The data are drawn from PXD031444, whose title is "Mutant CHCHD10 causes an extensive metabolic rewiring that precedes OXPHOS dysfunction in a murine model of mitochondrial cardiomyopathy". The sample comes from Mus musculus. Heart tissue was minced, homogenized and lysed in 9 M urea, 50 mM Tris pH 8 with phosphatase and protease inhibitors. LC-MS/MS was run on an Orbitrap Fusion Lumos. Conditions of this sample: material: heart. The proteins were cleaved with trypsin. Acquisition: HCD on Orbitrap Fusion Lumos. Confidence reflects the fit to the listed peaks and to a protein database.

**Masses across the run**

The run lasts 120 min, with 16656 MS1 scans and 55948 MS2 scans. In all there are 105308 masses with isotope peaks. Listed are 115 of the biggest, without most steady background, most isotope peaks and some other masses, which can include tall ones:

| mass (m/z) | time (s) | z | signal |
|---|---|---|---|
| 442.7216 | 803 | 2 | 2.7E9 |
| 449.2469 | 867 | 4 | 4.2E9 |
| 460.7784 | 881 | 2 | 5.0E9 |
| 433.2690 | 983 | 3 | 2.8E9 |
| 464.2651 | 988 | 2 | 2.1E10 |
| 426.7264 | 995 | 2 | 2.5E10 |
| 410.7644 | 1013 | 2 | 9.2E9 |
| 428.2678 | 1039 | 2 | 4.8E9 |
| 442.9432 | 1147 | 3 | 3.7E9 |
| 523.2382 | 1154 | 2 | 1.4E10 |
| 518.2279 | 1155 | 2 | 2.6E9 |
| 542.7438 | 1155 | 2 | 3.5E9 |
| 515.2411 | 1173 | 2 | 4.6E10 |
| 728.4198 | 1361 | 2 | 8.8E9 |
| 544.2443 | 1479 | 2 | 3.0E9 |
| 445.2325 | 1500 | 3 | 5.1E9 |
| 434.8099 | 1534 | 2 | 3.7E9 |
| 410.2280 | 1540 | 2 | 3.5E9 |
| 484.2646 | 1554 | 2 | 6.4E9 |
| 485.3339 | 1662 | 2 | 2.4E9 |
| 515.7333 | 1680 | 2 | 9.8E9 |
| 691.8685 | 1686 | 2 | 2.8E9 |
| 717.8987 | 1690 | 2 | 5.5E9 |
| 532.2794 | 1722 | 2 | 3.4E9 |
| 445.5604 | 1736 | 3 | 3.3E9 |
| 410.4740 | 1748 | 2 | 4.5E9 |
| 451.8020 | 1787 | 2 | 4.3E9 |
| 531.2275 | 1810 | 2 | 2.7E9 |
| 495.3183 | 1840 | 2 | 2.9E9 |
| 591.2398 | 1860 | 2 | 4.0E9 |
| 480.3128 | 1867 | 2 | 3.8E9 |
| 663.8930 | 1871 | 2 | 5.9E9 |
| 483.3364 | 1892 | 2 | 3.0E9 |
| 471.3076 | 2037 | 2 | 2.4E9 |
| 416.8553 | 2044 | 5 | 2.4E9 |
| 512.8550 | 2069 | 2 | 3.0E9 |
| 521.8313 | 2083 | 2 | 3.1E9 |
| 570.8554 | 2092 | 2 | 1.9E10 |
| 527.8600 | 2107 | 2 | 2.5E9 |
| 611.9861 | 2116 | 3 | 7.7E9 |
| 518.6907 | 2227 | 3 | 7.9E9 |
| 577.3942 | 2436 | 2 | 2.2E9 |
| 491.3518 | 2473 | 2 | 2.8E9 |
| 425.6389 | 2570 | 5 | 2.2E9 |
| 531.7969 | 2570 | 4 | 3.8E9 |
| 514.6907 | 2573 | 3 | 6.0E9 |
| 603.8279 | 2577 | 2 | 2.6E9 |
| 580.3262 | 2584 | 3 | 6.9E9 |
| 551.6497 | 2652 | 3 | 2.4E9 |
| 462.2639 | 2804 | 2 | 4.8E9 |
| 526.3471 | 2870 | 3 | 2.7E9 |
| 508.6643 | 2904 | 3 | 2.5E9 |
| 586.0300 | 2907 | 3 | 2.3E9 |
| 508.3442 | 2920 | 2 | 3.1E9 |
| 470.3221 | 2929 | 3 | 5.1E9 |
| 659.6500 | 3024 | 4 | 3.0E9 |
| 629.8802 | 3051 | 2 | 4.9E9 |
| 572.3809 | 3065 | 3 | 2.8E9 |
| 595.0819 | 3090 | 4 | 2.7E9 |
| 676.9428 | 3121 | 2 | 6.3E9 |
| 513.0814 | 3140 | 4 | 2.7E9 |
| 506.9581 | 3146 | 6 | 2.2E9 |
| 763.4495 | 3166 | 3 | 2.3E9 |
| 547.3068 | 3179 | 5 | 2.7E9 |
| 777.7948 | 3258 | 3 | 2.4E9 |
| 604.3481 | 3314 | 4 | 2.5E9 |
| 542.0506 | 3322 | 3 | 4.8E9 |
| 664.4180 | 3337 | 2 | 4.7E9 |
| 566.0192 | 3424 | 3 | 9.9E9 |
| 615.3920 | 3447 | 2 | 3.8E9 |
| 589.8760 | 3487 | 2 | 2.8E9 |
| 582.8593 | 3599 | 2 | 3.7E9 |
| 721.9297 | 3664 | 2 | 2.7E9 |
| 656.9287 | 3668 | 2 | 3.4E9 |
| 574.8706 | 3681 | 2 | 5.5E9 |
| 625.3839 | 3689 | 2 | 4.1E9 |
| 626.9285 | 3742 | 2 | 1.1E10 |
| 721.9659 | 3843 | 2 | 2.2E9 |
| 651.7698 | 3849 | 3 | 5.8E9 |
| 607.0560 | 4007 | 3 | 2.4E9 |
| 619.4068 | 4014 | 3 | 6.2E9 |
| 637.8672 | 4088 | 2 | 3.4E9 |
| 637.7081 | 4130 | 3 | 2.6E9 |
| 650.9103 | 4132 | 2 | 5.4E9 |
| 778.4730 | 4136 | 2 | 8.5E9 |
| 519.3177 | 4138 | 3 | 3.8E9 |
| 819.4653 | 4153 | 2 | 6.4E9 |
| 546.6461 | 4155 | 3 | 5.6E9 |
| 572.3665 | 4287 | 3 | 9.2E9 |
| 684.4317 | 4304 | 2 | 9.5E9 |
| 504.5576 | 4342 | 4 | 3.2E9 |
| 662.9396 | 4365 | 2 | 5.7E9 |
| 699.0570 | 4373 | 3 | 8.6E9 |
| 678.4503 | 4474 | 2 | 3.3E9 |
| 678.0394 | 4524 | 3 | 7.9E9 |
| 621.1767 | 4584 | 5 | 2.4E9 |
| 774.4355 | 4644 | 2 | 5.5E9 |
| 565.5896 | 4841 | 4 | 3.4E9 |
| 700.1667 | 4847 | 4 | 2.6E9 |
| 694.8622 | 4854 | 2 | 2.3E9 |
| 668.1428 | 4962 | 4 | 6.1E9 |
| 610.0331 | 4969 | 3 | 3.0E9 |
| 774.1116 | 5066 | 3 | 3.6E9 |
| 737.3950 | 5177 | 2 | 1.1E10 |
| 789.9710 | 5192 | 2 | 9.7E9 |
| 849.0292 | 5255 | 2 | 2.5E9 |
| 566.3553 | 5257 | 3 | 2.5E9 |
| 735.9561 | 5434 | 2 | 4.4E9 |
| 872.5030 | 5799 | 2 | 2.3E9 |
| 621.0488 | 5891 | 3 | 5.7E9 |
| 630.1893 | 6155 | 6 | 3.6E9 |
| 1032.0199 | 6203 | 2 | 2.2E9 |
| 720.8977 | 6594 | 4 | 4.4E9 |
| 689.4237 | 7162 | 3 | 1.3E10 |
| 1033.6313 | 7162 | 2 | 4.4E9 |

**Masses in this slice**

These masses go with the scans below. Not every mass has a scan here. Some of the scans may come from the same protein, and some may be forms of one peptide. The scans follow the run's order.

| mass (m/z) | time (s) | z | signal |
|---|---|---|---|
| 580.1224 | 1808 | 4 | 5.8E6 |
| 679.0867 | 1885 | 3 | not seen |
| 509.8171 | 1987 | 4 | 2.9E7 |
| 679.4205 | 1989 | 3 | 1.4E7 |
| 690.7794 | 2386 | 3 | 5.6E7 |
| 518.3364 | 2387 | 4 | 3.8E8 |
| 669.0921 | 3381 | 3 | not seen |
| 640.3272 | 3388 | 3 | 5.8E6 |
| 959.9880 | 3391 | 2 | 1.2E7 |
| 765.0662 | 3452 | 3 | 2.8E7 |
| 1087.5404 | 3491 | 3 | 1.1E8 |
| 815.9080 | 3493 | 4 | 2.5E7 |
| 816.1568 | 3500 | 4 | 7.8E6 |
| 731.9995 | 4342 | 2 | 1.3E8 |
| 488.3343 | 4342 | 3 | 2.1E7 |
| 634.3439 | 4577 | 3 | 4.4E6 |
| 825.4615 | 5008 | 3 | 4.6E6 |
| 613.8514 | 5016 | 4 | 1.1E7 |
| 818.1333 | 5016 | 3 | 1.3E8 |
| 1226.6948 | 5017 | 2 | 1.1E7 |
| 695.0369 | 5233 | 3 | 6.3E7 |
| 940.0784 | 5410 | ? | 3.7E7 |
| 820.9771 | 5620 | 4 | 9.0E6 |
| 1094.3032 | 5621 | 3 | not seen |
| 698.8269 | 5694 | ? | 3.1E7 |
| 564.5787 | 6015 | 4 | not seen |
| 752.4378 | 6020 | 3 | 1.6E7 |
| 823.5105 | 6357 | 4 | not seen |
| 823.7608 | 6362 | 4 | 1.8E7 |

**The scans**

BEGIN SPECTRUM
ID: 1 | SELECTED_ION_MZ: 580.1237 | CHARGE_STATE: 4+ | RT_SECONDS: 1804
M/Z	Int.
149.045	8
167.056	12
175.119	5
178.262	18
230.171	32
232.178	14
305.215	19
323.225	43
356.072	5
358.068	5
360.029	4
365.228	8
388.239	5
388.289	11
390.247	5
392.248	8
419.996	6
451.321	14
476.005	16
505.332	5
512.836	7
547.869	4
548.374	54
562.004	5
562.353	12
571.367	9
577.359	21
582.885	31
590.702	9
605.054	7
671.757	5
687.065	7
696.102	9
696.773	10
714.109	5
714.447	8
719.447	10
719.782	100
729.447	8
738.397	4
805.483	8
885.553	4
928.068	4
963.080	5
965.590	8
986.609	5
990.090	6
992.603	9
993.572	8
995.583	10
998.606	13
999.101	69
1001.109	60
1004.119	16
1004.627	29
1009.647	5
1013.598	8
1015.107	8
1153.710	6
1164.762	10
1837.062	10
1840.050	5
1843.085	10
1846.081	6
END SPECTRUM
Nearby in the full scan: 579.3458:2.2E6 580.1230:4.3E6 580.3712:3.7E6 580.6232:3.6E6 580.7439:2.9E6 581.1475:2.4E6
Peak identities: 451.321 is y1; 548.374 is y2; 1164.762 is y5; 582.885 is y5^2; 605.054 is y8^3; 392.248 is b1; 505.332 is b2; 512.836 is b4^2; 1153.710 is b5; 577.359 is b5^2; 885.553 is b8^2; 590.702 is b8^3; 305.215 is whole tag
What it could be:
1) (tmtpro)-SLSK(tmtpro)EPSK(tmtpro)PK(tmtpro) | very high, 99%
Source protein: Neurofilament heavy polypeptide (Nefh, P19246)

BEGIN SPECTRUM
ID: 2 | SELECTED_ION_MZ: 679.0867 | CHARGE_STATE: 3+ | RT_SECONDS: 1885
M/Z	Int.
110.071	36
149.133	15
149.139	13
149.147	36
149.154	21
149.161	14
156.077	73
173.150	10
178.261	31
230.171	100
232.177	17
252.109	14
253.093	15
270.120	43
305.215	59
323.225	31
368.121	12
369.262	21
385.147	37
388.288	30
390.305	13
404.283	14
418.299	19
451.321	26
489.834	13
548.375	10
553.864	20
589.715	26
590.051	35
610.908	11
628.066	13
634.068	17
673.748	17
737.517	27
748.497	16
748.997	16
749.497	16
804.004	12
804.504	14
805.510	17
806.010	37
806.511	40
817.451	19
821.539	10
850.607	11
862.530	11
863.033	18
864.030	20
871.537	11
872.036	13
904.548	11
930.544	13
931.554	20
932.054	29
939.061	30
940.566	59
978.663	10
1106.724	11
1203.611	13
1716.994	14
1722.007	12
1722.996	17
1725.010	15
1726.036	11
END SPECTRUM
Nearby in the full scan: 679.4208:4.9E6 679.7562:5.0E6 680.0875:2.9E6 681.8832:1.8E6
Peak identities: 156.077 is y1; 270.120 is y2; 737.517 is b1; 369.262 is b1^2; 850.607 is b2; 978.663 is b3; 489.834 is b3^2; 1106.724 is b4; 553.864 is b4^2; 252.109 is y2-H2O; 253.093 is y2-NH3; 110.071 is imm(H); 305.215 is whole tag
What it could be:
1) (tmtpro)-K(tmtpro)IQQLK(tmtpro)NNH | high, 90%
Source protein: ATPase inhibitor, mitochondrial (Atp5if1, O35143)

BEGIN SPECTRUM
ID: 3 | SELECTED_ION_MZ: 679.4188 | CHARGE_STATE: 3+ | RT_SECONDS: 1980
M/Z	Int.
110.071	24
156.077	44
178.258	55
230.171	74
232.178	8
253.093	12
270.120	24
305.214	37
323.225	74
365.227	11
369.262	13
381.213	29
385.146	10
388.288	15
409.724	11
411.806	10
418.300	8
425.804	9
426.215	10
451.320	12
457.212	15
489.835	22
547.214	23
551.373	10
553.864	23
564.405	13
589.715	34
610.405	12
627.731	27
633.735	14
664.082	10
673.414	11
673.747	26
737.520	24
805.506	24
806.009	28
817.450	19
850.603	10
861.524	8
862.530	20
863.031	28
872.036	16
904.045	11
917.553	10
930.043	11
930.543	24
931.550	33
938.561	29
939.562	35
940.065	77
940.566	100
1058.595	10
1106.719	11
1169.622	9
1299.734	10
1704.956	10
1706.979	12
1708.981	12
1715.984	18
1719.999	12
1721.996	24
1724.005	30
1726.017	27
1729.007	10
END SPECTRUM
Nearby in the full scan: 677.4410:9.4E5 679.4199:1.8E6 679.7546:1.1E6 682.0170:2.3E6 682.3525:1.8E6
Against scan 2, this peptide measures about 1.00 Da heavier. Recurring here: that scan's b1, b1^2, b2, b3^2, b4, b4^2, y1 and y2.
Peak identities: 156.077 is y1; 270.120 is y2; 385.146 is y3; 817.450 is y4; 930.543 is y5; 1058.595 is y6; 1299.734 is y8; 737.520 is b1; 369.262 is b1^2; 850.603 is b2; 425.804 is b2^2; 489.835 is b3^2; 1106.719 is b4; 553.864 is b4^2; 610.405 is b5^2; 253.093 is y2-NH3; 1169.622 is y7-NH3; 673.414 is precursor-H2O^3; 673.747 is precursor-NH3^3; 110.071 is imm(H); 305.214 is whole tag
What it could be:
1) (tmtpro)-K(tmtpro)IQQLK(tmtpro)N(deam)NH | high, 85%
2) (tmtpro)-K(tmtpro)IQQLK(tmtpro)NN(deam)H | very low, 15%
These differ only in where the modification sits.
Source protein: ATPase inhibitor, mitochondrial (Atp5if1, O35143)

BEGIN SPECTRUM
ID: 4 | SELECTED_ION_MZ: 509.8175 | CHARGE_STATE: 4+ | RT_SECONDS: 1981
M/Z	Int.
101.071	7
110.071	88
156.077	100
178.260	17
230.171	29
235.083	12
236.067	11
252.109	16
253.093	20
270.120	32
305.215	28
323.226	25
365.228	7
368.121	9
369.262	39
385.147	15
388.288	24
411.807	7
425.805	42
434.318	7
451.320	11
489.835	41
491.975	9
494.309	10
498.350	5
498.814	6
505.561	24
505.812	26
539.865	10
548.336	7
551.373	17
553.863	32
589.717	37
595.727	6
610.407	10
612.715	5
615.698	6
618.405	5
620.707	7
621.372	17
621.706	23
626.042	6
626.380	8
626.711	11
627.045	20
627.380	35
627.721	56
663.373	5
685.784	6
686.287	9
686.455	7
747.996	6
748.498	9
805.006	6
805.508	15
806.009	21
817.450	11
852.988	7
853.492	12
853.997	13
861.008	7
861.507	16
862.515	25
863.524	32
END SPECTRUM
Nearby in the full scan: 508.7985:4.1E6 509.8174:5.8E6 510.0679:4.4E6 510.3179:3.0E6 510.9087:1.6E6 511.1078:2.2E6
Same neutral mass as scan 3, at another charge and at about the same time. Shared peaks include that scan's b2^2, b3^2, b4^2, b5^2, y1, y2, y3 and y4.
Peak identities: 156.077 is y1; 270.120 is y2; 385.147 is y3; 817.450 is y4; 369.262 is b1^2; 425.805 is b2^2; 489.835 is b3^2; 553.863 is b4^2; 610.407 is b5^2; 551.373 is b6^3; 589.717 is b7^3; 252.109 is y2-H2O; 253.093 is y2-NH3; 368.121 is y3-NH3; 505.561 is precursor-NH3^4; 548.336 is internal K(tmtpro)N(deam); 101.071 is imm(Q); 110.071 is imm(H); 305.215 is whole tag; 505.812 is precursor-NH3^4 M+1
What it could be:
1) (tmtpro)-K(tmtpro)IQQLK(tmtpro)N(deam)NH | very high, 98%
Source protein: ATPase inhibitor, mitochondrial (Atp5if1, O35143)

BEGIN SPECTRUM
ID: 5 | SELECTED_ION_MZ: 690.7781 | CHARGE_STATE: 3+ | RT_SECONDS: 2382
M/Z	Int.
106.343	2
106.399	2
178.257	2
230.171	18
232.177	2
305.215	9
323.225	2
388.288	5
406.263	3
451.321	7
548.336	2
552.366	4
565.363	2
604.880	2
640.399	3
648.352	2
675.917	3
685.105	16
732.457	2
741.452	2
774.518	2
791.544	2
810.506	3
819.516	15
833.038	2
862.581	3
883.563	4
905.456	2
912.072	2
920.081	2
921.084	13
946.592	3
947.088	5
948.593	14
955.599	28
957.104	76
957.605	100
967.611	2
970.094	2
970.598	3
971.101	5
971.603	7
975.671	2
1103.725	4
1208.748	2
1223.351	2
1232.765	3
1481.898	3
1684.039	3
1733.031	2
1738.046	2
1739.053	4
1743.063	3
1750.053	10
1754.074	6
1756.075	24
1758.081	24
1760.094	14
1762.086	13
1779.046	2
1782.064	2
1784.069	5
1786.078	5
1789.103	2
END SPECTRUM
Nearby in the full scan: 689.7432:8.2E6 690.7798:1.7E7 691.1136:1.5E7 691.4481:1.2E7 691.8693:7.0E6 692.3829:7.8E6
Peak identities: 451.321 is y1; 791.544 is y4; 862.581 is y5; 975.671 is y6; 1103.725 is y7; 552.366 is y7^2; 1232.765 is y8; 833.038 is y9^2; 406.263 is b1; 967.611 is b3; 548.336 is b4^2; 1208.748 is b5; 604.880 is b5^2; 640.399 is b6^2; 675.917 is b7^2; 732.457 is b8^2; 810.506 is b9^2; 774.518 is y4-NH3; 685.105 is precursor-NH3^3; 305.215 is whole tag
What it could be:
1) (tmtpro)-TK(tmtpro)EQLAALRK(tmtpro) | high, 90%
Source protein: ATPase inhibitor, mitochondrial (Atp5if1, O35143)

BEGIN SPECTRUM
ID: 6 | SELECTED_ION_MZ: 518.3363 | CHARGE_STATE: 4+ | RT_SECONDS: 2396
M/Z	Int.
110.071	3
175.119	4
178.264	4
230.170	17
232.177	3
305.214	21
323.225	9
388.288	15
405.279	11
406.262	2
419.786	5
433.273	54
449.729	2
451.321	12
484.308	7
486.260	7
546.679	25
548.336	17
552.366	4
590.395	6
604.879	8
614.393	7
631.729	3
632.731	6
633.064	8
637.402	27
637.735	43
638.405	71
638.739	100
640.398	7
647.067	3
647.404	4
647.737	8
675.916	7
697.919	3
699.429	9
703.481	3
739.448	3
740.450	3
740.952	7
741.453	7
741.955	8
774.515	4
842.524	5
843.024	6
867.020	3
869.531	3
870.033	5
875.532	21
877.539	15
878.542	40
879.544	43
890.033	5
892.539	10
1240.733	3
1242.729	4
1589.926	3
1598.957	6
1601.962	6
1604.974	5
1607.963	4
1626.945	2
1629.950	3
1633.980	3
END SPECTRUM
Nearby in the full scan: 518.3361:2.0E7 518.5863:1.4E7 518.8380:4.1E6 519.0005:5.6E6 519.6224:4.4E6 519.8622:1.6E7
The same neutral mass as scan 5, at another charge and at about the same time. The peaks in common include that scan's b1, b4^2, b5^2, b6^2, b7^2, y1 and y7^2.
Peak identities: 451.321 is y1; 552.366 is y7^2; 406.262 is b1; 419.786 is b2^2; 484.308 is b3^2; 548.336 is b4^2; 604.879 is b5^2; 640.398 is b6^2; 675.916 is b7^2; 590.395 is y2-NH3; 703.481 is y3-NH3; 774.515 is y4-NH3; 305.214 is whole tag
What it could be:
1) (tmtpro)-TK(tmtpro)EQLAALRK(tmtpro) | high, 90%
Source protein: ATPase inhibitor, mitochondrial (Atp5if1, O35143)

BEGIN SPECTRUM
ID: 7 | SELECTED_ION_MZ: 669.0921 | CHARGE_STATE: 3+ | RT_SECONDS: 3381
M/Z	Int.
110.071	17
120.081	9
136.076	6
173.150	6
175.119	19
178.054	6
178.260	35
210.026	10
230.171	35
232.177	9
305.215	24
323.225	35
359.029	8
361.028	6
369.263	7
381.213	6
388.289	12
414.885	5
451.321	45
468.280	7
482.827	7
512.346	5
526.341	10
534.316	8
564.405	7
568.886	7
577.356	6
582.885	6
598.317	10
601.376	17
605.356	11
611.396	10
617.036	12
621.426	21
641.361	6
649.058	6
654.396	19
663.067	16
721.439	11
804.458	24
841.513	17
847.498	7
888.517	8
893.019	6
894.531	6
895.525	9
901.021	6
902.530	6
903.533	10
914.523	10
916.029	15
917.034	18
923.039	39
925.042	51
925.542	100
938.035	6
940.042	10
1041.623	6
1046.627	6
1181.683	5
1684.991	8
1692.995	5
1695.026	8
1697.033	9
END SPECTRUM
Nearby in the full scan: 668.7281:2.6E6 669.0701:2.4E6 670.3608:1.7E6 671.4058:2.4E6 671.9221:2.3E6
Peak identities: 451.321 is y1; 564.405 is y2; 621.426 is y3; 841.513 is y5; 1041.623 is y7; 369.263 is b1^2; 482.827 is b3^2; 526.341 is b4^2; 582.885 is b5^2; 611.396 is b6^2; 721.439 is b8^2; 136.076 is imm(Y); 305.215 is whole tag
What it could be:
1) (tmtpro)-K(tmtpro)LNSLGYGIK(tmtpro) | very high, 99%
Source protein: Transcription termination factor 2, mitochondrial (Mterf2, Q8BKY8)

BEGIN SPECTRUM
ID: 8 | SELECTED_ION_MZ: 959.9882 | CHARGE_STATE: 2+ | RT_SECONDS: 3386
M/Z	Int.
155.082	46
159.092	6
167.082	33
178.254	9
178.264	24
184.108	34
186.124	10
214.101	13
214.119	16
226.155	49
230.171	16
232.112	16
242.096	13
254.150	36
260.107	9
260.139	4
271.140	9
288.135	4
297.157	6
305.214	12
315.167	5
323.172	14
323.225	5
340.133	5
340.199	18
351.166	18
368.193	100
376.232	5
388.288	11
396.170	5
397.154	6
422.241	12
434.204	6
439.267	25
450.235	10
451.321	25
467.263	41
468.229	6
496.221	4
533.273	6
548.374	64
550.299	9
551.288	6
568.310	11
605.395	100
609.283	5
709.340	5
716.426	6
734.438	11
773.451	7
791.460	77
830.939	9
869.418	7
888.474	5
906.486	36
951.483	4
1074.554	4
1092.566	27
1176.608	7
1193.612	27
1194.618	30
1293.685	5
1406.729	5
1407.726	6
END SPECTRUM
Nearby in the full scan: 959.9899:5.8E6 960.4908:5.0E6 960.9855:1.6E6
Peak identities: 451.321 is y1; 548.374 is y2; 605.395 is y3; 734.438 is y4; 791.460 is y5; 906.486 is y6; 1092.566 is y7; 1193.612 is y8; 1406.729 is y10; 260.107 is b2; 716.426 is y4-H2O; 773.451 is y5-H2O; 888.474 is y6-H2O; 1074.554 is y7-H2O; 242.096 is b2-H2O; 340.133 is b3-NH3; 396.170 is b4-H2O; 397.154 is b4-NH3; 496.221 is b5-NH3; 609.283 is b6-H2O; 709.340 is b7-NH3; 232.112 is a2; 951.483 is precursor-NH3^2; 155.082 is internal PG; 186.124 is internal VN-CO; 214.119 is internal VN; 254.150 is internal PGV; 260.139 is internal TW-CO; 271.140 is internal GVN; 288.135 is internal TW; 297.157 is internal NVT-H2O; 315.167 is internal NVT; 368.193 is internal PGVN; 467.263 is internal PGVNV; 568.310 is internal PGVNVT; 159.092 is imm(W); 305.214 is whole tag; 1194.618 is y8 M+1; 1407.726 is y10 M+1
What it could be:
1) QMPGVNVTWDGEGPK(tmtpro) | very high, 99%
Source protein: Pyruvate dehydrogenase protein X component, mitochondrial (Pdhx, Q8BKZ9)

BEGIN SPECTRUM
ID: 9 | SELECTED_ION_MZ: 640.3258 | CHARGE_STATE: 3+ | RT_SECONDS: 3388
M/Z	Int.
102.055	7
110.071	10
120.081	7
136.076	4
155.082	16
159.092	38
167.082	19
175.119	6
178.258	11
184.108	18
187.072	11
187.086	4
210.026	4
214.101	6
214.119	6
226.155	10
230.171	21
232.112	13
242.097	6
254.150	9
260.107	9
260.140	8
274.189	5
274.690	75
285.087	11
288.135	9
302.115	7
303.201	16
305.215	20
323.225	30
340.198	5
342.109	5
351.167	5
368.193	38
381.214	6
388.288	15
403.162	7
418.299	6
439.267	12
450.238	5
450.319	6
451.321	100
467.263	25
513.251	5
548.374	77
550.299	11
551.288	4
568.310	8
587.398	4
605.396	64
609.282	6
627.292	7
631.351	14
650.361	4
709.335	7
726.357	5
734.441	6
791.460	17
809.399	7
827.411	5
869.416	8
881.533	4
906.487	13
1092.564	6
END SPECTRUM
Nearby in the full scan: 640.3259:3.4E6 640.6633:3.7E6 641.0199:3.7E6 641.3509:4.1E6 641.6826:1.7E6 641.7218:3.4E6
The same neutral mass as scan 8, in a different charge state and at about the same time. Recurring here: that scan's b2, y1, y2, y3, y4, y5, y6 and y7.
Peak identities: 451.321 is y1; 548.374 is y2; 274.690 is y2^2; 605.396 is y3; 303.201 is y3^2; 734.441 is y4; 791.460 is y5; 906.487 is y6; 1092.564 is y7; 260.107 is b2; 513.251 is b5; 627.292 is b6; 726.357 is b7; 827.411 is b8; 242.097 is b2-H2O; 609.282 is b6-H2O; 709.335 is b7-NH3; 809.399 is b8-H2O; 232.112 is a2; 155.082 is internal PG; 187.072 is internal GE; 214.119 is internal VN; 254.150 is internal PGV; 260.140 is internal TW-CO; 288.135 is internal TW; 302.115 is internal WD; 368.193 is internal PGVN; 403.162 is internal TWD; 467.263 is internal PGVNV; 568.310 is internal PGVNVT; 102.055 is imm(E); 159.092 is imm(W); 305.215 is whole tag
What it could be:
1) QMPGVNVTWDGEGPK(tmtpro) | very high, 99%
Source protein: Pyruvate dehydrogenase protein X component, mitochondrial (Pdhx, Q8BKZ9)

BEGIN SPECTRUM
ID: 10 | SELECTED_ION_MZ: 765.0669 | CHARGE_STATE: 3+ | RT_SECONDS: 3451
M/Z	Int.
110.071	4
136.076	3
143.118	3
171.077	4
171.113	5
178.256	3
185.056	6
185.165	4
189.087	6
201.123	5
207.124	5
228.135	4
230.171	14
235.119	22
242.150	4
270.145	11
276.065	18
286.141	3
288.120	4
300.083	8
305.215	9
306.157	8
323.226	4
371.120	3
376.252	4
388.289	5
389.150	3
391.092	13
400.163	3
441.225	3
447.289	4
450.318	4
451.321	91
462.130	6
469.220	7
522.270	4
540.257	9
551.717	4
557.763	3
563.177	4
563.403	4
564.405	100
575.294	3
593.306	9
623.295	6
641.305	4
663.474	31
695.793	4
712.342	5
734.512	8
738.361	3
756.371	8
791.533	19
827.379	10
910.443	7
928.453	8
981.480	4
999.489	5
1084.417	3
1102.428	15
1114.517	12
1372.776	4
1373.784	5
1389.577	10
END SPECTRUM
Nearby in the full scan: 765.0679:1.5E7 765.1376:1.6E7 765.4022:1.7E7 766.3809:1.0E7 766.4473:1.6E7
Peak identities: 451.321 is y1; 564.405 is y2; 663.474 is y3; 734.512 is y4; 791.533 is y5; 189.087 is b2; 522.270 is b5; 593.306 is b6; 756.371 is b7; 928.453 is b9; 999.489 is b10; 1114.517 is b11; 557.763 is b11^2; 1389.577 is b13; 171.077 is b2-H2O; 270.145 is b3-H2O; 575.294 is b6-H2O; 738.361 is b7-H2O; 910.443 is b9-H2O; 981.480 is b10-H2O; 143.118 is internal LG-CO; 171.113 is internal LG; 201.123 is internal TV; 207.124 is internal PH-CO; 228.135 is internal GAV; 235.119 is internal PH; 242.150 is internal LGA; 276.065 is internal DC(cam); 286.141 is internal DLG; 288.120 is internal TAD; 306.157 is internal PHA; 389.150 is internal C(cam)DL; 391.092 is internal DC(cam)D; 462.130 is internal ADC(cam)D; 469.220 is internal PHAY; 540.257 is internal PHAYA; 641.305 is internal PHAYAT; 110.071 is imm(H); 136.076 is imm(Y); 305.215 is whole tag
What it could be:
1) STVPHAYATADC(cam)DLGAVLK(tmtpro) | very high, 99%
Source protein: Pyruvate dehydrogenase protein X component, mitochondrial (Pdhx, Q8BKZ9)

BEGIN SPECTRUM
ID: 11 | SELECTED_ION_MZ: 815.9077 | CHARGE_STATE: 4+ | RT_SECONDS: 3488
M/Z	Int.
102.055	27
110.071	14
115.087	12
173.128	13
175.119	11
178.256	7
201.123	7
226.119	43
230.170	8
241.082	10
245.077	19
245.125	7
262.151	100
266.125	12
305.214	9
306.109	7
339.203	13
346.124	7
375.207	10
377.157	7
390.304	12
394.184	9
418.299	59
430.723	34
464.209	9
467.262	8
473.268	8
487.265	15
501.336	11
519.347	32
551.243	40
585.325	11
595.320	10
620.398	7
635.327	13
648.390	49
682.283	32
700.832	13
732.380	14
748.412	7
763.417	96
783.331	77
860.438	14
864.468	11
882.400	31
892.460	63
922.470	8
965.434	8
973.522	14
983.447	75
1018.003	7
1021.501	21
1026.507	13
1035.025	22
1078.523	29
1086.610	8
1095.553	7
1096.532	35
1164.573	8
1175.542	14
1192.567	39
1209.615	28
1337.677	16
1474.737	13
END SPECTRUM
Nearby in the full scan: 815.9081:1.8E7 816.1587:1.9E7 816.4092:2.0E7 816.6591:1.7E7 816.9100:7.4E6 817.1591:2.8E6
Peak identities: 175.119 is y1; 262.151 is y2; 464.209 is y4; 551.243 is y5; 682.283 is y6; 783.331 is y7; 882.400 is y8; 983.447 is y9; 1096.532 is y10; 1209.615 is y11; 1337.677 is y12; 1474.737 is y13; 922.470 is y16^2; 1035.025 is y18^2; 418.299 is b1; 519.347 is b2; 648.390 is b3; 763.417 is b4; 892.460 is b5; 1021.501 is b6; 1078.523 is b7; 1192.567 is b8; 1026.507 is b15^2; 245.125 is y2-NH3; 965.434 is y9-H2O; 501.336 is b2-H2O; 1175.542 is b8-NH3; 390.304 is a1; 620.398 is a3; 864.468 is a5; 1164.573 is a8; 173.128 is internal TV-CO; 201.123 is internal TV; 226.119 is internal PQ; 245.077 is internal ED; 266.125 is internal QH; 339.203 is internal PQL; 346.124 is internal TED; 394.184 is internal QQH; 467.262 is internal PQLQ; 595.320 is internal PQLQQ; 732.380 is internal PQLQQH; 102.055 is imm(E); 110.071 is imm(H); 305.214 is whole tag
What it could be:
1) (tmtpro)-LTEDEEGNPQLQQHQLITVTMSSDSR | very high, 99%
Source protein: Pyruvate dehydrogenase protein X component, mitochondrial (Pdhx, Q8BKZ9)

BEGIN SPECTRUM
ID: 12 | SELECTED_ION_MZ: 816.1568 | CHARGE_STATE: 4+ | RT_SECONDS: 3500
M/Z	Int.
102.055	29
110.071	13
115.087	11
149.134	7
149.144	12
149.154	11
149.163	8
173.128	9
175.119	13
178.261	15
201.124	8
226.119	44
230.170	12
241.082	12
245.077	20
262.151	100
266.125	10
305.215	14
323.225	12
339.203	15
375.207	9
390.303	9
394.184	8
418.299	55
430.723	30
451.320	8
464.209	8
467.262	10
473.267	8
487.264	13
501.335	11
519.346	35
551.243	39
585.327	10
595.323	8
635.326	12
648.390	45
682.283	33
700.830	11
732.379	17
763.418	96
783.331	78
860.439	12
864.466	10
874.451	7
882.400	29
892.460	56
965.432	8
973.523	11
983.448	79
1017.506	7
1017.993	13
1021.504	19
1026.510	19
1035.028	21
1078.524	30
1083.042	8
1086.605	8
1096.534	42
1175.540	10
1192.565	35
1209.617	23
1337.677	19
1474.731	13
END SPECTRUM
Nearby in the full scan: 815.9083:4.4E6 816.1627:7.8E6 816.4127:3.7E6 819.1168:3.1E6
Peak identities: 175.119 is y1; 262.151 is y2; 464.209 is y4; 551.243 is y5; 682.283 is y6; 783.331 is y7; 882.400 is y8; 983.448 is y9; 1096.534 is y10; 1209.617 is y11; 1337.677 is y12; 1474.731 is y13; 1035.028 is y18^2; 418.299 is b1; 519.346 is b2; 648.390 is b3; 763.418 is b4; 892.460 is b5; 1021.504 is b6; 1078.524 is b7; 1192.565 is b8; 1026.510 is b15^2; 1083.042 is b16^2; 965.432 is y9-H2O; 501.335 is b2-H2O; 874.451 is b5-H2O; 1175.540 is b8-NH3; 1017.506 is b15-H2O^2; 1017.993 is b15-NH3^2; 390.303 is a1; 864.466 is a5; 173.128 is internal TV-CO; 201.124 is internal TV; 226.119 is internal PQ; 245.077 is internal ED; 266.125 is internal QH; 339.203 is internal PQL; 394.184 is internal QQH; 467.262 is internal PQLQ; 595.323 is internal PQLQQ; 732.379 is internal PQLQQH; 102.055 is imm(E); 110.071 is imm(H); 305.215 is whole tag
What it could be:
1) (tmtpro)-LTEDEEGNPQLQQHQLITVTMSSDSR as its M+1 isotope | very high, 99%
Source protein: Pyruvate dehydrogenase protein X component, mitochondrial (Pdhx, Q8BKZ9)

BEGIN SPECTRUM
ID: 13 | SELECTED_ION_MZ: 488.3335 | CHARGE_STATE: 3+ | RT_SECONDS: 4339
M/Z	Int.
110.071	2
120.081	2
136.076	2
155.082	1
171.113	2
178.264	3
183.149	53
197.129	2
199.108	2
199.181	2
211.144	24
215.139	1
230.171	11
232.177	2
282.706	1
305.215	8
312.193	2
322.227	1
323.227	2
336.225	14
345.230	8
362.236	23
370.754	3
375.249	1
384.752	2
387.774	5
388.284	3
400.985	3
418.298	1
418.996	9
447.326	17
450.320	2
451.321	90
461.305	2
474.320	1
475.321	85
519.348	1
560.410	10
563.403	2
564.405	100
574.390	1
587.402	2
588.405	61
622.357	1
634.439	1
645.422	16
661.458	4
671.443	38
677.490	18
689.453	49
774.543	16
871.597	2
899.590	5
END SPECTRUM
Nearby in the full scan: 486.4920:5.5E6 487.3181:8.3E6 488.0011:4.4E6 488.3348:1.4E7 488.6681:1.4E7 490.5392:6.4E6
Peak identities: 451.321 is y1; 564.405 is y2; 282.706 is y2^2; 677.490 is y3; 774.543 is y4; 387.774 is y4^2; 362.236 is b1; 475.321 is b2; 588.405 is b3; 689.453 is b4; 899.590 is b6; 671.443 is b4-H2O; 447.326 is a2; 560.410 is a3; 661.458 is a4; 871.597 is a6; 171.113 is internal TP-CO; 183.149 is internal PI-CO; 197.129 is internal IT-H2O; 199.108 is internal TP; 211.144 is internal PI; 215.139 is internal IT; 312.193 is internal ITP; 305.215 is whole tag
What it could be:
1) (tmtpro)-GLITPIIK(tmtpro) | very high, 99%
Source protein: Pyruvate dehydrogenase protein X component, mitochondrial (Pdhx, Q8BKZ9)

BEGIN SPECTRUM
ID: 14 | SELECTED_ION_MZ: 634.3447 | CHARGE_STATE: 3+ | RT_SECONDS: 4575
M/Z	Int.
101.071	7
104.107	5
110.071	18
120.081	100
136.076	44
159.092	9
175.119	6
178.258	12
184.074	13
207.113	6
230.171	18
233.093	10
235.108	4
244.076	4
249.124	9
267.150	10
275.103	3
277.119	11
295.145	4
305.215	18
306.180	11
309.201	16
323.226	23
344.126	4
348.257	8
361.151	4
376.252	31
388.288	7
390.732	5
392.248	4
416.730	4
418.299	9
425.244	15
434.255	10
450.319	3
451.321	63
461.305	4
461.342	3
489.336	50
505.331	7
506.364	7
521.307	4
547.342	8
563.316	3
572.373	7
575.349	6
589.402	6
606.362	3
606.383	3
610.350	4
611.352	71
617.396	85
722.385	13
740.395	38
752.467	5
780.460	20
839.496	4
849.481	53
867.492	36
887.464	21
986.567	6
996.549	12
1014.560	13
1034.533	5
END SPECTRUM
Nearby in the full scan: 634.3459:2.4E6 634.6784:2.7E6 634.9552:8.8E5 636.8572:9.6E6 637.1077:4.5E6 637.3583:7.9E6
Peak identities: 451.321 is y1; 611.352 is y2; 306.180 is y2^2; 740.395 is y3; 887.464 is y4; 1034.533 is y5; 376.252 is b1; 489.336 is b2; 617.396 is b3; 780.460 is b4; 867.492 is b5; 1014.560 is b6; 722.385 is y3-H2O; 849.481 is b5-H2O; 996.549 is b6-H2O; 348.257 is a1; 461.342 is a2; 589.402 is a3; 752.467 is a4; 839.496 is a5; 986.567 is a6; 207.113 is internal SF-CO; 235.108 is internal SF; 249.124 is internal FE-CO; 267.150 is internal FF-CO; 277.119 is internal FE; 295.145 is internal FF; 101.071 is imm(Q); 120.081 is imm(F); 136.076 is imm(Y); 305.215 is whole tag
What it could be:
1) (tmtpro)-ALQYSFFEC(cam)K(tmtpro) | very high, 99%
Source protein: Cytochrome c oxidase assembly factor 5 (Coa5, Q99M07)

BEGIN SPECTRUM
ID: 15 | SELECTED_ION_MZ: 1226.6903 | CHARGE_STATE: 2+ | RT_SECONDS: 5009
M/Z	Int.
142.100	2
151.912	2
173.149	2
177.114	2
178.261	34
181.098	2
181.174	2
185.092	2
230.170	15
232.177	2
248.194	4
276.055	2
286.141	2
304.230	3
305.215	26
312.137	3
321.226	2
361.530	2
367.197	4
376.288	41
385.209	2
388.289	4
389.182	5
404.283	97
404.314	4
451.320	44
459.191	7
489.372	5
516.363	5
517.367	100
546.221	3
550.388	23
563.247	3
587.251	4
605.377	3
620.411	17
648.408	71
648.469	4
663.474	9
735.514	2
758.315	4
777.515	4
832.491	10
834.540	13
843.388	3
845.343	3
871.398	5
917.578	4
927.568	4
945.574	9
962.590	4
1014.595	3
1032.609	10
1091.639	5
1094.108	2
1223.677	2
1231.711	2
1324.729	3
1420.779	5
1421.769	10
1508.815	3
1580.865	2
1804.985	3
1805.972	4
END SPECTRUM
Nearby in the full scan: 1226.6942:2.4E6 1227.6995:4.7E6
Peak identities: 451.320 is y1; 550.388 is y2; 663.474 is y3; 777.515 is y4; 834.540 is y5; 962.590 is y6; 1091.639 is y7; 1420.779 is y10; 1804.985 is y14; 404.283 is b1; 517.367 is b2; 648.408 is b3; 832.491 is b5; 945.574 is b6; 1032.609 is b7; 927.568 is b6-H2O; 1014.595 is b7-H2O; 376.288 is a1; 489.372 is a2; 620.411 is a3; 917.578 is a6; 185.092 is internal PS; 286.141 is internal SPT; 385.209 is internal PSLS; 459.191 is internal PTME; 587.251 is internal PTMEQ; 305.215 is whole tag
What it could be:
1) (tmtpro)-VLMPSLSPTMEQGNIVK(tmtpro) | very high, 99%
Source protein: Pyruvate dehydrogenase protein X component, mitochondrial (Pdhx, Q8BKZ9)

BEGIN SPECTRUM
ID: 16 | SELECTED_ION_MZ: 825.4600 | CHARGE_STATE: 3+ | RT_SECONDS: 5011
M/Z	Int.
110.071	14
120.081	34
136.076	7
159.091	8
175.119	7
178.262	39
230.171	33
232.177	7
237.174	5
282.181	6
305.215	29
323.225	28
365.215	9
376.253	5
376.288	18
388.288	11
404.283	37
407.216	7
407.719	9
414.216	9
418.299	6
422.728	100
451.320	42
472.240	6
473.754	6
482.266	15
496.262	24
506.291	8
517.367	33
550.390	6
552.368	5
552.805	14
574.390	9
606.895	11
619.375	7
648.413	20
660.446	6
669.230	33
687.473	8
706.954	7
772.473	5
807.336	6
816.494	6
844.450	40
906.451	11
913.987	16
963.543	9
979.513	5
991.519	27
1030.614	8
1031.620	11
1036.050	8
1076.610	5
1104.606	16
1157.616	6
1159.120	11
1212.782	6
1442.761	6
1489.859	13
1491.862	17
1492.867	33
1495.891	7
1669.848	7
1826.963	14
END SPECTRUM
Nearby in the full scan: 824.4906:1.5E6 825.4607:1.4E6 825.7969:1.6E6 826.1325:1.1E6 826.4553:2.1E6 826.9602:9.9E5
Peak identities: 451.320 is y1; 550.390 is y2; 1442.761 is y10; 1826.963 is y14; 913.987 is y14^2; 979.513 is y15^2; 1036.050 is y16^2; 404.283 is b1; 517.367 is b2; 648.413 is b3; 376.288 is a1; 305.215 is whole tag
What it could be:
1) (tmtpro)-VLMPSLSPTMEQGNIVK(tmtpro) plus a sodium ion in place of a proton (+21.982 Da), site not determined | low, 40%
Source protein: Pyruvate dehydrogenase protein X component, mitochondrial (Pdhx, Q8BKZ9), if the peptide is right

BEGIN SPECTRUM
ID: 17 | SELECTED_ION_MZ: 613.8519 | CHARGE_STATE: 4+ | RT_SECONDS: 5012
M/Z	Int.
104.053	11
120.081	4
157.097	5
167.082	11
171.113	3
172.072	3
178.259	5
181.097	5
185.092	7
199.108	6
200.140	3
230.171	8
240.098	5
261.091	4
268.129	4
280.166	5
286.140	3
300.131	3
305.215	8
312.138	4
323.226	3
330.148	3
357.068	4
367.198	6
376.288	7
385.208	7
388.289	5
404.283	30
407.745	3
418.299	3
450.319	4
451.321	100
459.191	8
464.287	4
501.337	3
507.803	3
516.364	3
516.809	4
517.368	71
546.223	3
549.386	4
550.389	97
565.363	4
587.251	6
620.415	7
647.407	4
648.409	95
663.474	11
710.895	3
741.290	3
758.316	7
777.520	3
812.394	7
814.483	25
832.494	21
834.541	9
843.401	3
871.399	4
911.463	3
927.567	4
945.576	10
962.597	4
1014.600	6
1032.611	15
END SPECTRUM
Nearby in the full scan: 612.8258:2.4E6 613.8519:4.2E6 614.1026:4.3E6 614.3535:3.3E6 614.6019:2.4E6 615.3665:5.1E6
The same neutral mass as scan 15, in a different charge state and at about the same time. Recurring here: scan 15's b6, b7, y1, y2, y3, y4, y5 and y6.
Peak identities: 451.321 is y1; 550.389 is y2; 663.474 is y3; 777.520 is y4; 834.541 is y5; 962.597 is y6; 710.895 is y10^2; 404.283 is b1; 517.368 is b2; 648.409 is b3; 832.494 is b5; 945.576 is b6; 1032.611 is b7; 814.483 is b5-H2O; 927.567 is b6-H2O; 1014.600 is b7-H2O; 376.288 is a1; 620.415 is a3; 157.097 is internal PS-CO; 167.082 is internal PS-H2O; 171.113 is internal PT-CO; 172.072 is internal GN; 181.097 is internal PT-H2O; 185.092 is internal PS; 199.108 is internal PT; 261.091 is internal ME; 268.129 is internal SPT-H2O; 286.140 is internal SPT; 300.131 is internal QGN; 312.138 is internal PTM-H2O; 330.148 is internal PTM; 385.208 is internal PSLS; 459.191 is internal PTME; 587.251 is internal PTMEQ; 104.053 is imm(M); 305.215 is whole tag
What it could be:
1) (tmtpro)-VLMPSLSPTMEQGNIVK(tmtpro) | very high, 99%
Source protein: Pyruvate dehydrogenase protein X component, mitochondrial (Pdhx, Q8BKZ9)

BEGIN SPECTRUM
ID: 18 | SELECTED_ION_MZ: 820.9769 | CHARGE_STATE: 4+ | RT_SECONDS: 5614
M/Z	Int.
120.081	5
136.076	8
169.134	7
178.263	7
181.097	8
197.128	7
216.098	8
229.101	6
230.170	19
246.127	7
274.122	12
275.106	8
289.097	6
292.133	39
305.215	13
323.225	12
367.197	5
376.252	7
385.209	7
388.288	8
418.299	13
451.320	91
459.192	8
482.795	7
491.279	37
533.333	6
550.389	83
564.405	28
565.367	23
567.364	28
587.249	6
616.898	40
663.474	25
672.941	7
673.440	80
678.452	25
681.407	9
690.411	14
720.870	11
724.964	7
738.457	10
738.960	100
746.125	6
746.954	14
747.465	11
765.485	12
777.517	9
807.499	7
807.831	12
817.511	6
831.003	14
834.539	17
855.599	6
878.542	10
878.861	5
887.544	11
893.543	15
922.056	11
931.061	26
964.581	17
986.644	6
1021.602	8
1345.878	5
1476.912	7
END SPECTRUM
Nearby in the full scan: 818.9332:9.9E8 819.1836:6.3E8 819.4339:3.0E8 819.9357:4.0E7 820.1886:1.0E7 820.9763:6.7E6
Compared with scan 17, the neutral mass is about 828.50 Da heavier. Shared peaks include that scan's y1, y2, y3, y4 and y5. Moved by the same mass: scan 17's b2 to 1345.878 (b7 here), b3 to 1476.912 (b8 here).
Peak identities: 451.320 is y1; 550.389 is y2; 663.474 is y3; 777.517 is y4; 834.539 is y5; 376.252 is b1; 491.279 is b2; 567.364 is b5^2; 616.898 is b6^2; 1345.878 is b7; 673.440 is b7^2; 1476.912 is b8; 738.960 is b8^2; 831.003 is b10^2; 887.544 is b11^2; 931.061 is b12^2; 817.511 is y5-NH3; 878.542 is b11-H2O^2; 922.056 is b12-H2O^2; 1021.602 is b14-NH3^2; 229.101 is internal MP; 385.209 is internal PSLS; 459.192 is internal PTME; 587.249 is internal PTMEQ; 855.599 is internal PIK(tmtpro)VL; 986.644 is internal PIK(tmtpro)VLM; 305.215 is whole tag
What it could be:
1) (tmtpro)-ADPIK(tmtpro)VLMPSLSPTMEQGNIVK(tmtpro) | very high, 99%
Source protein: Pyruvate dehydrogenase protein X component, mitochondrial (Pdhx, Q8BKZ9)

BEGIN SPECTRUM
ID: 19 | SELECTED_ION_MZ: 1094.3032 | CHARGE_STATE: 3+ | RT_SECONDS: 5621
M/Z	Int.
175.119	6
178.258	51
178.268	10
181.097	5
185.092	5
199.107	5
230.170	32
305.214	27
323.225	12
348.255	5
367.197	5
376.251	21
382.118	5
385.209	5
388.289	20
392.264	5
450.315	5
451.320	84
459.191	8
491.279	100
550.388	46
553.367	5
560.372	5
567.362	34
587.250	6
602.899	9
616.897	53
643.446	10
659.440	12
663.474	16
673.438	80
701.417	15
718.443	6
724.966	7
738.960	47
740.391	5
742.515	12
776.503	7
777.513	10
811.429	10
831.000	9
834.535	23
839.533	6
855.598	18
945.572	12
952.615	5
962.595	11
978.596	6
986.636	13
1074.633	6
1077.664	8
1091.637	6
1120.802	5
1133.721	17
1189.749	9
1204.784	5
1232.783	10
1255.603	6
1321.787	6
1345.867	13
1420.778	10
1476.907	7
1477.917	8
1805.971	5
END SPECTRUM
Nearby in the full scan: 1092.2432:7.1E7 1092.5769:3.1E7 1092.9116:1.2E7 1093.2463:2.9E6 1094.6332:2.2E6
The same neutral mass as scan 18, in a different charge state and at about the same time. Shared peaks include that scan's b8, b8^2, b10^2, y1, y2, y3, y4 and y5.
Peak identities: 451.320 is y1; 550.388 is y2; 663.474 is y3; 777.513 is y4; 834.535 is y5; 962.595 is y6; 1091.637 is y7; 1420.778 is y10; 376.251 is b1; 491.279 is b2; 701.417 is b4; 1133.721 is b5; 567.362 is b5^2; 1232.783 is b6; 616.897 is b6^2; 1345.867 is b7; 673.438 is b7^2; 1476.907 is b8; 738.960 is b8^2; 831.000 is b10^2; 945.572 is y6-NH3; 348.255 is a1; 1204.784 is a6; 181.097 is internal PT-H2O; 185.092 is internal PS; 199.107 is internal PT; 385.209 is internal PSLS; 459.191 is internal PTME; 587.250 is internal PTMEQ; 643.446 is internal PIK(tmtpro); 742.515 is internal PIK(tmtpro)V; 776.503 is internal K(tmtpro)VLM; 855.598 is internal PIK(tmtpro)VL; 986.636 is internal PIK(tmtpro)VLM; 305.214 is whole tag; 1477.917 is b8 M+1
What it could be:
1) (tmtpro)-ADPIK(tmtpro)VLMPSLSPTMEQGNIVK(tmtpro) | very high, 99%
Source protein: Pyruvate dehydrogenase protein X component, mitochondrial (Pdhx, Q8BKZ9)

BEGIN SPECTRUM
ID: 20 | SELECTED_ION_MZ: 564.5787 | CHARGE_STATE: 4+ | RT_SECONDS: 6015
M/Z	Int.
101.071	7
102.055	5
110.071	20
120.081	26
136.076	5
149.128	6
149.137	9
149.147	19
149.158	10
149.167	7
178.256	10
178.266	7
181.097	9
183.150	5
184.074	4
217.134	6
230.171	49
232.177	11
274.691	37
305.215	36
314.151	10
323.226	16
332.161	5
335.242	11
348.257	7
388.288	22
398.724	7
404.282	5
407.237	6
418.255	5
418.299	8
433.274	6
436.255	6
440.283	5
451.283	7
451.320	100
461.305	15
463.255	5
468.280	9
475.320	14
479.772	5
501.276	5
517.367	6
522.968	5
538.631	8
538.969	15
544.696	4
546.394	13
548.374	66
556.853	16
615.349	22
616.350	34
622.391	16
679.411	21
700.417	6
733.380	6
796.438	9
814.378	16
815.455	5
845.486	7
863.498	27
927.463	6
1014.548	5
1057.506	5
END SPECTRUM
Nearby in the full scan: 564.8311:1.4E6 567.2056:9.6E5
Peak identities: 451.320 is y1; 548.374 is y2; 274.691 is y2^2; 418.299 is b1; 475.320 is b2; 622.391 is b3; 679.411 is b4; 863.498 is b6; 845.486 is b6-H2O; 314.151 is internal SPF-H2O; 332.161 is internal SPF; 102.055 is imm(E); 120.081 is imm(F); 305.215 is whole tag
What it could be:
1) (tmtpro)-IGFGPSPFSLTEGLPK(tmtpro) | high, 90%
Source protein: Neurofilament heavy polypeptide (Nefh, P19246)

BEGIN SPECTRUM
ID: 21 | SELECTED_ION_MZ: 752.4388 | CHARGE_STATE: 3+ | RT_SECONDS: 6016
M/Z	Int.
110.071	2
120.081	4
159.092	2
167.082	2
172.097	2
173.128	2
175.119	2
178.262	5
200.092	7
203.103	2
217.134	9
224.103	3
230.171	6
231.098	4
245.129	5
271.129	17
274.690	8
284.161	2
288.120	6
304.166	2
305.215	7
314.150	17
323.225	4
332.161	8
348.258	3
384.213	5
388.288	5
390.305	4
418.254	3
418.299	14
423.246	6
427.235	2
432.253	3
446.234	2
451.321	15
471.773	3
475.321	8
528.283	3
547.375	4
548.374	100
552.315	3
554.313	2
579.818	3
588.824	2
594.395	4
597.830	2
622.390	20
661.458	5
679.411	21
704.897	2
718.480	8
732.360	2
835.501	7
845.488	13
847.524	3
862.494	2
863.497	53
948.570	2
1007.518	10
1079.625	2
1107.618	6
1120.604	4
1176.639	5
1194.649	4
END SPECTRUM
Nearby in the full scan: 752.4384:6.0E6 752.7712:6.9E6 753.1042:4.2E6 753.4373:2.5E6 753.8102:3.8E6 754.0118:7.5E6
The same neutral mass as scan 20, in a different charge state and at about the same time. Shared peaks include scan 20's b1, b2, b3, b4, b6, y1, y2 and y2^2.
Peak identities: 451.321 is y1; 548.374 is y2; 274.690 is y2^2; 661.458 is y3; 718.480 is y4; 847.524 is y5; 948.570 is y6; 418.299 is b1; 475.321 is b2; 622.390 is b3; 679.411 is b4; 863.497 is b6; 1107.618 is b8; 1194.649 is b9; 845.488 is b6-H2O; 1176.639 is b9-H2O; 390.305 is a1; 594.395 is a3; 835.501 is a6; 1079.625 is a8; 203.103 is internal TE-CO; 217.134 is internal PF-CO; 231.098 is internal TE; 245.129 is internal PF; 288.120 is internal TEG; 314.150 is internal SPF-H2O; 332.161 is internal SPF; 120.081 is imm(F); 305.215 is whole tag
What it could be:
1) (tmtpro)-IGFGPSPFSLTEGLPK(tmtpro) | very high, 99%
Source protein: Neurofilament heavy polypeptide (Nefh, P19246)

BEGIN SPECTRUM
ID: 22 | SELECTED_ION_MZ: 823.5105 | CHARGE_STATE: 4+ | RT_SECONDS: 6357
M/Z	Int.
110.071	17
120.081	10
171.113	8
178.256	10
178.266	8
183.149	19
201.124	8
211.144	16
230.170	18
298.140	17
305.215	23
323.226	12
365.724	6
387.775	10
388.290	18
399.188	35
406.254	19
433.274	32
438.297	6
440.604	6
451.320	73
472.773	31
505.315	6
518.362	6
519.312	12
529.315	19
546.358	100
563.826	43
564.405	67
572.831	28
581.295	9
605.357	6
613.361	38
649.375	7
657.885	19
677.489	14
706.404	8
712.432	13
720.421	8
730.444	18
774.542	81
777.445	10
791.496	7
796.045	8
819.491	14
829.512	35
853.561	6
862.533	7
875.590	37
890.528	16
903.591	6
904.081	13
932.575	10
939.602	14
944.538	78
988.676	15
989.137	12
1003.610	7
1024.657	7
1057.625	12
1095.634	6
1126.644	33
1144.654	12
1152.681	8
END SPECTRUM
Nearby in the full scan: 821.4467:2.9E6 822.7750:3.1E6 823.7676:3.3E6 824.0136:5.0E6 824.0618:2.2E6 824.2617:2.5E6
Relative to scan 13, this peptide measures about 1828.03 Da heavier. The peaks in common include that scan's y1, y2, y3, y4 and y4^2.
Peak identities: 451.320 is y1; 564.405 is y2; 677.489 is y3; 774.542 is y4; 387.775 is y4^2; 875.590 is y5; 438.297 is y5^2; 988.676 is y6; 796.045 is y9^2; 853.561 is y10^2; 904.081 is y11^2; 939.602 is y12^2; 989.137 is y13^2; 1024.657 is y14^2; 433.274 is b1; 546.358 is b2; 730.444 is b4; 829.512 is b5; 944.538 is b6; 1057.625 is b7; 1144.654 is b8; 1095.634 is b16^2; 712.432 is b4-H2O; 1126.644 is b8-H2O; 518.362 is a2; 171.113 is internal VA; 183.149 is internal LP-CO; 201.124 is internal IS; 211.144 is internal LP; 399.188 is internal PSVD; 605.357 is internal DK(tmtpro)G; 706.404 is internal TDK(tmtpro)G; 720.421 is internal ATDK(tmtpro); 305.215 is whole tag
What it could be:
1) (tmtpro)-QLPSVDISVAVATDK(tmtpro)GLITPIIK(tmtpro) | very high, 99%
Source protein: Pyruvate dehydrogenase protein X component, mitochondrial (Pdhx, Q8BKZ9)

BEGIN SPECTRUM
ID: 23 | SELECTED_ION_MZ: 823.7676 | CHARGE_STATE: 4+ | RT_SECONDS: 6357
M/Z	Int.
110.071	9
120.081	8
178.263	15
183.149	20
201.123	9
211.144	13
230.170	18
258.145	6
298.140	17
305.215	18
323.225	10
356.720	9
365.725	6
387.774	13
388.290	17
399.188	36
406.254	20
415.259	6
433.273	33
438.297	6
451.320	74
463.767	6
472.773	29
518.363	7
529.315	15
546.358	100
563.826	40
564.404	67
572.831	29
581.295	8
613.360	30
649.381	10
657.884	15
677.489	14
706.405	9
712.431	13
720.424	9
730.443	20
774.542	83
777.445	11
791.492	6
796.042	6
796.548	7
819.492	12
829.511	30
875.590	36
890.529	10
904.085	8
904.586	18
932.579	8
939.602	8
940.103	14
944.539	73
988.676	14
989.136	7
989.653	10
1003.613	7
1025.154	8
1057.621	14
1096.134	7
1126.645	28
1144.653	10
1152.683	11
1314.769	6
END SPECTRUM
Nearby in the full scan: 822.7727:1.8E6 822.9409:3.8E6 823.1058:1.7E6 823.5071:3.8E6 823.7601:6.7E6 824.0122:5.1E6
Peak identities: 451.320 is y1; 564.404 is y2; 677.489 is y3; 774.542 is y4; 387.774 is y4^2; 875.590 is y5; 438.297 is y5^2; 988.676 is y6; 796.042 is y9^2; 904.085 is y11^2; 939.602 is y12^2; 989.136 is y13^2; 433.273 is b1; 546.358 is b2; 730.443 is b4; 829.511 is b5; 944.539 is b6; 1057.621 is b7; 1144.653 is b8; 1314.769 is b10; 712.431 is b4-H2O; 1126.645 is b8-H2O; 518.363 is a2; 183.149 is internal LP-CO; 201.123 is internal IS; 211.144 is internal LP; 258.145 is internal SVA; 399.188 is internal PSVD; 649.381 is internal TDK(tmtpro); 706.405 is internal TDK(tmtpro)G; 720.424 is internal ATDK(tmtpro); 305.215 is whole tag; 796.548 is y9^2 M+1; 904.586 is y11^2 M+1; 940.103 is y12^2 M+1
What it could be:
1) (tmtpro)-QLPSVDISVAVATDK(tmtpro)GLITPIIK(tmtpro) as its M+1 isotope | high, 90%
Source protein: Pyruvate dehydrogenase protein X component, mitochondrial (Pdhx, Q8BKZ9)

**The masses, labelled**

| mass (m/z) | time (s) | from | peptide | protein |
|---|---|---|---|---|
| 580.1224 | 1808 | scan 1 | (tmtpro)-SLSK(tmtpro)EPSK(tmtpro)PK(tmtpro) | Nefh |
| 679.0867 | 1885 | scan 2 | (tmtpro)-K(tmtpro)IQQLK(tmtpro)NNH | Atp5if1 |
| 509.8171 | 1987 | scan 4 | (tmtpro)-K(tmtpro)IQQLK(tmtpro)N(deam)NH | Atp5if1 |
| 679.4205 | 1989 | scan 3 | (tmtpro)-K(tmtpro)IQQLK(tmtpro)N(deam)NH (site uncertain) | Atp5if1 |
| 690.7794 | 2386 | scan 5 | (tmtpro)-TK(tmtpro)EQLAALRK(tmtpro) | Atp5if1 |
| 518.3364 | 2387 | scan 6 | (tmtpro)-TK(tmtpro)EQLAALRK(tmtpro) | Atp5if1 |
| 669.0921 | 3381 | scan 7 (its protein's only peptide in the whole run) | (tmtpro)-K(tmtpro)LNSLGYGIK(tmtpro) | Mterf2 (rests on one peptide) |
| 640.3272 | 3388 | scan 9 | QMPGVNVTWDGEGPK(tmtpro) | Pdhx |
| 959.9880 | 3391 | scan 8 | QMPGVNVTWDGEGPK(tmtpro) | Pdhx |
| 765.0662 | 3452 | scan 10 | STVPHAYATADC(cam)DLGAVLK(tmtpro) | Pdhx |
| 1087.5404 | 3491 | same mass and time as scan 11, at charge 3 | (tmtpro)-LTEDEEGNPQLQQHQLITVTMSSDSR | Pdhx |
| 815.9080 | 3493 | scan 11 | (tmtpro)-LTEDEEGNPQLQQHQLITVTMSSDSR | Pdhx |
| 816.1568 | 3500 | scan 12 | (tmtpro)-LTEDEEGNPQLQQHQLITVTMSSDSR as its M+1 isotope | Pdhx |
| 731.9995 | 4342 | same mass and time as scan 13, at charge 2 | (tmtpro)-GLITPIIK(tmtpro) | Pdhx |
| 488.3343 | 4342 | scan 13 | (tmtpro)-GLITPIIK(tmtpro) | Pdhx |
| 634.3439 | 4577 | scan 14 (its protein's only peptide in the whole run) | (tmtpro)-ALQYSFFEC(cam)K(tmtpro) | Coa5 (rests on one peptide) |
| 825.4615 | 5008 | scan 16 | (tmtpro)-VLMPSLSPTMEQGNIVK(tmtpro) and a sodium ion in place of a proton (+21.982 Da), position not fixed by the fragments (only a guess) | Pdhx, if the peptide is right |
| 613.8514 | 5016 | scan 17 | (tmtpro)-VLMPSLSPTMEQGNIVK(tmtpro) | Pdhx |
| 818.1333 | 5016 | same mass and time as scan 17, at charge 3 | (tmtpro)-VLMPSLSPTMEQGNIVK(tmtpro) | Pdhx |
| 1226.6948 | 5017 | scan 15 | (tmtpro)-VLMPSLSPTMEQGNIVK(tmtpro) | Pdhx |
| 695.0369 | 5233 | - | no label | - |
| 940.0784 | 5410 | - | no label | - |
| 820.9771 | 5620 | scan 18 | (tmtpro)-ADPIK(tmtpro)VLMPSLSPTMEQGNIVK(tmtpro) | Pdhx |
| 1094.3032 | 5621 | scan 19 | (tmtpro)-ADPIK(tmtpro)VLMPSLSPTMEQGNIVK(tmtpro) | Pdhx |
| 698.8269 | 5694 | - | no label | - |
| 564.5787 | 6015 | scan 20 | (tmtpro)-IGFGPSPFSLTEGLPK(tmtpro) | Nefh |
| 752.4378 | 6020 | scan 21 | (tmtpro)-IGFGPSPFSLTEGLPK(tmtpro) | Nefh |
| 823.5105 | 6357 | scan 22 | (tmtpro)-QLPSVDISVAVATDK(tmtpro)GLITPIIK(tmtpro) | Pdhx |
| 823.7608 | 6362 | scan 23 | (tmtpro)-QLPSVDISVAVATDK(tmtpro)GLITPIIK(tmtpro) as its M+1 isotope | Pdhx |

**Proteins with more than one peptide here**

- Scans 1, 20 and 21: 2 peptides of Neurofilament heavy polypeptide (Nefh, P19246). These scans cover residues 411-426 and 1050-1059 of its 1090 residues.
- Scans 2, 3, 4, 5 and 6: 2 peptides of ATPase inhibitor, mitochondrial (Atp5if1, O35143). These scans cover residues 63-72 and 98-106 of its 106 residues.
- Scans 8, 9, 10, 11, 12, 13, 15, 17, 18, 19, 22 and 23: 7 peptides of Pyruvate dehydrogenase protein X component, mitochondrial (Pdhx, Q8BKZ9). These scans cover residues 54-75, 296-314, 342-379 and 451-476 of its 501 residues. Scan 16 may belong here too.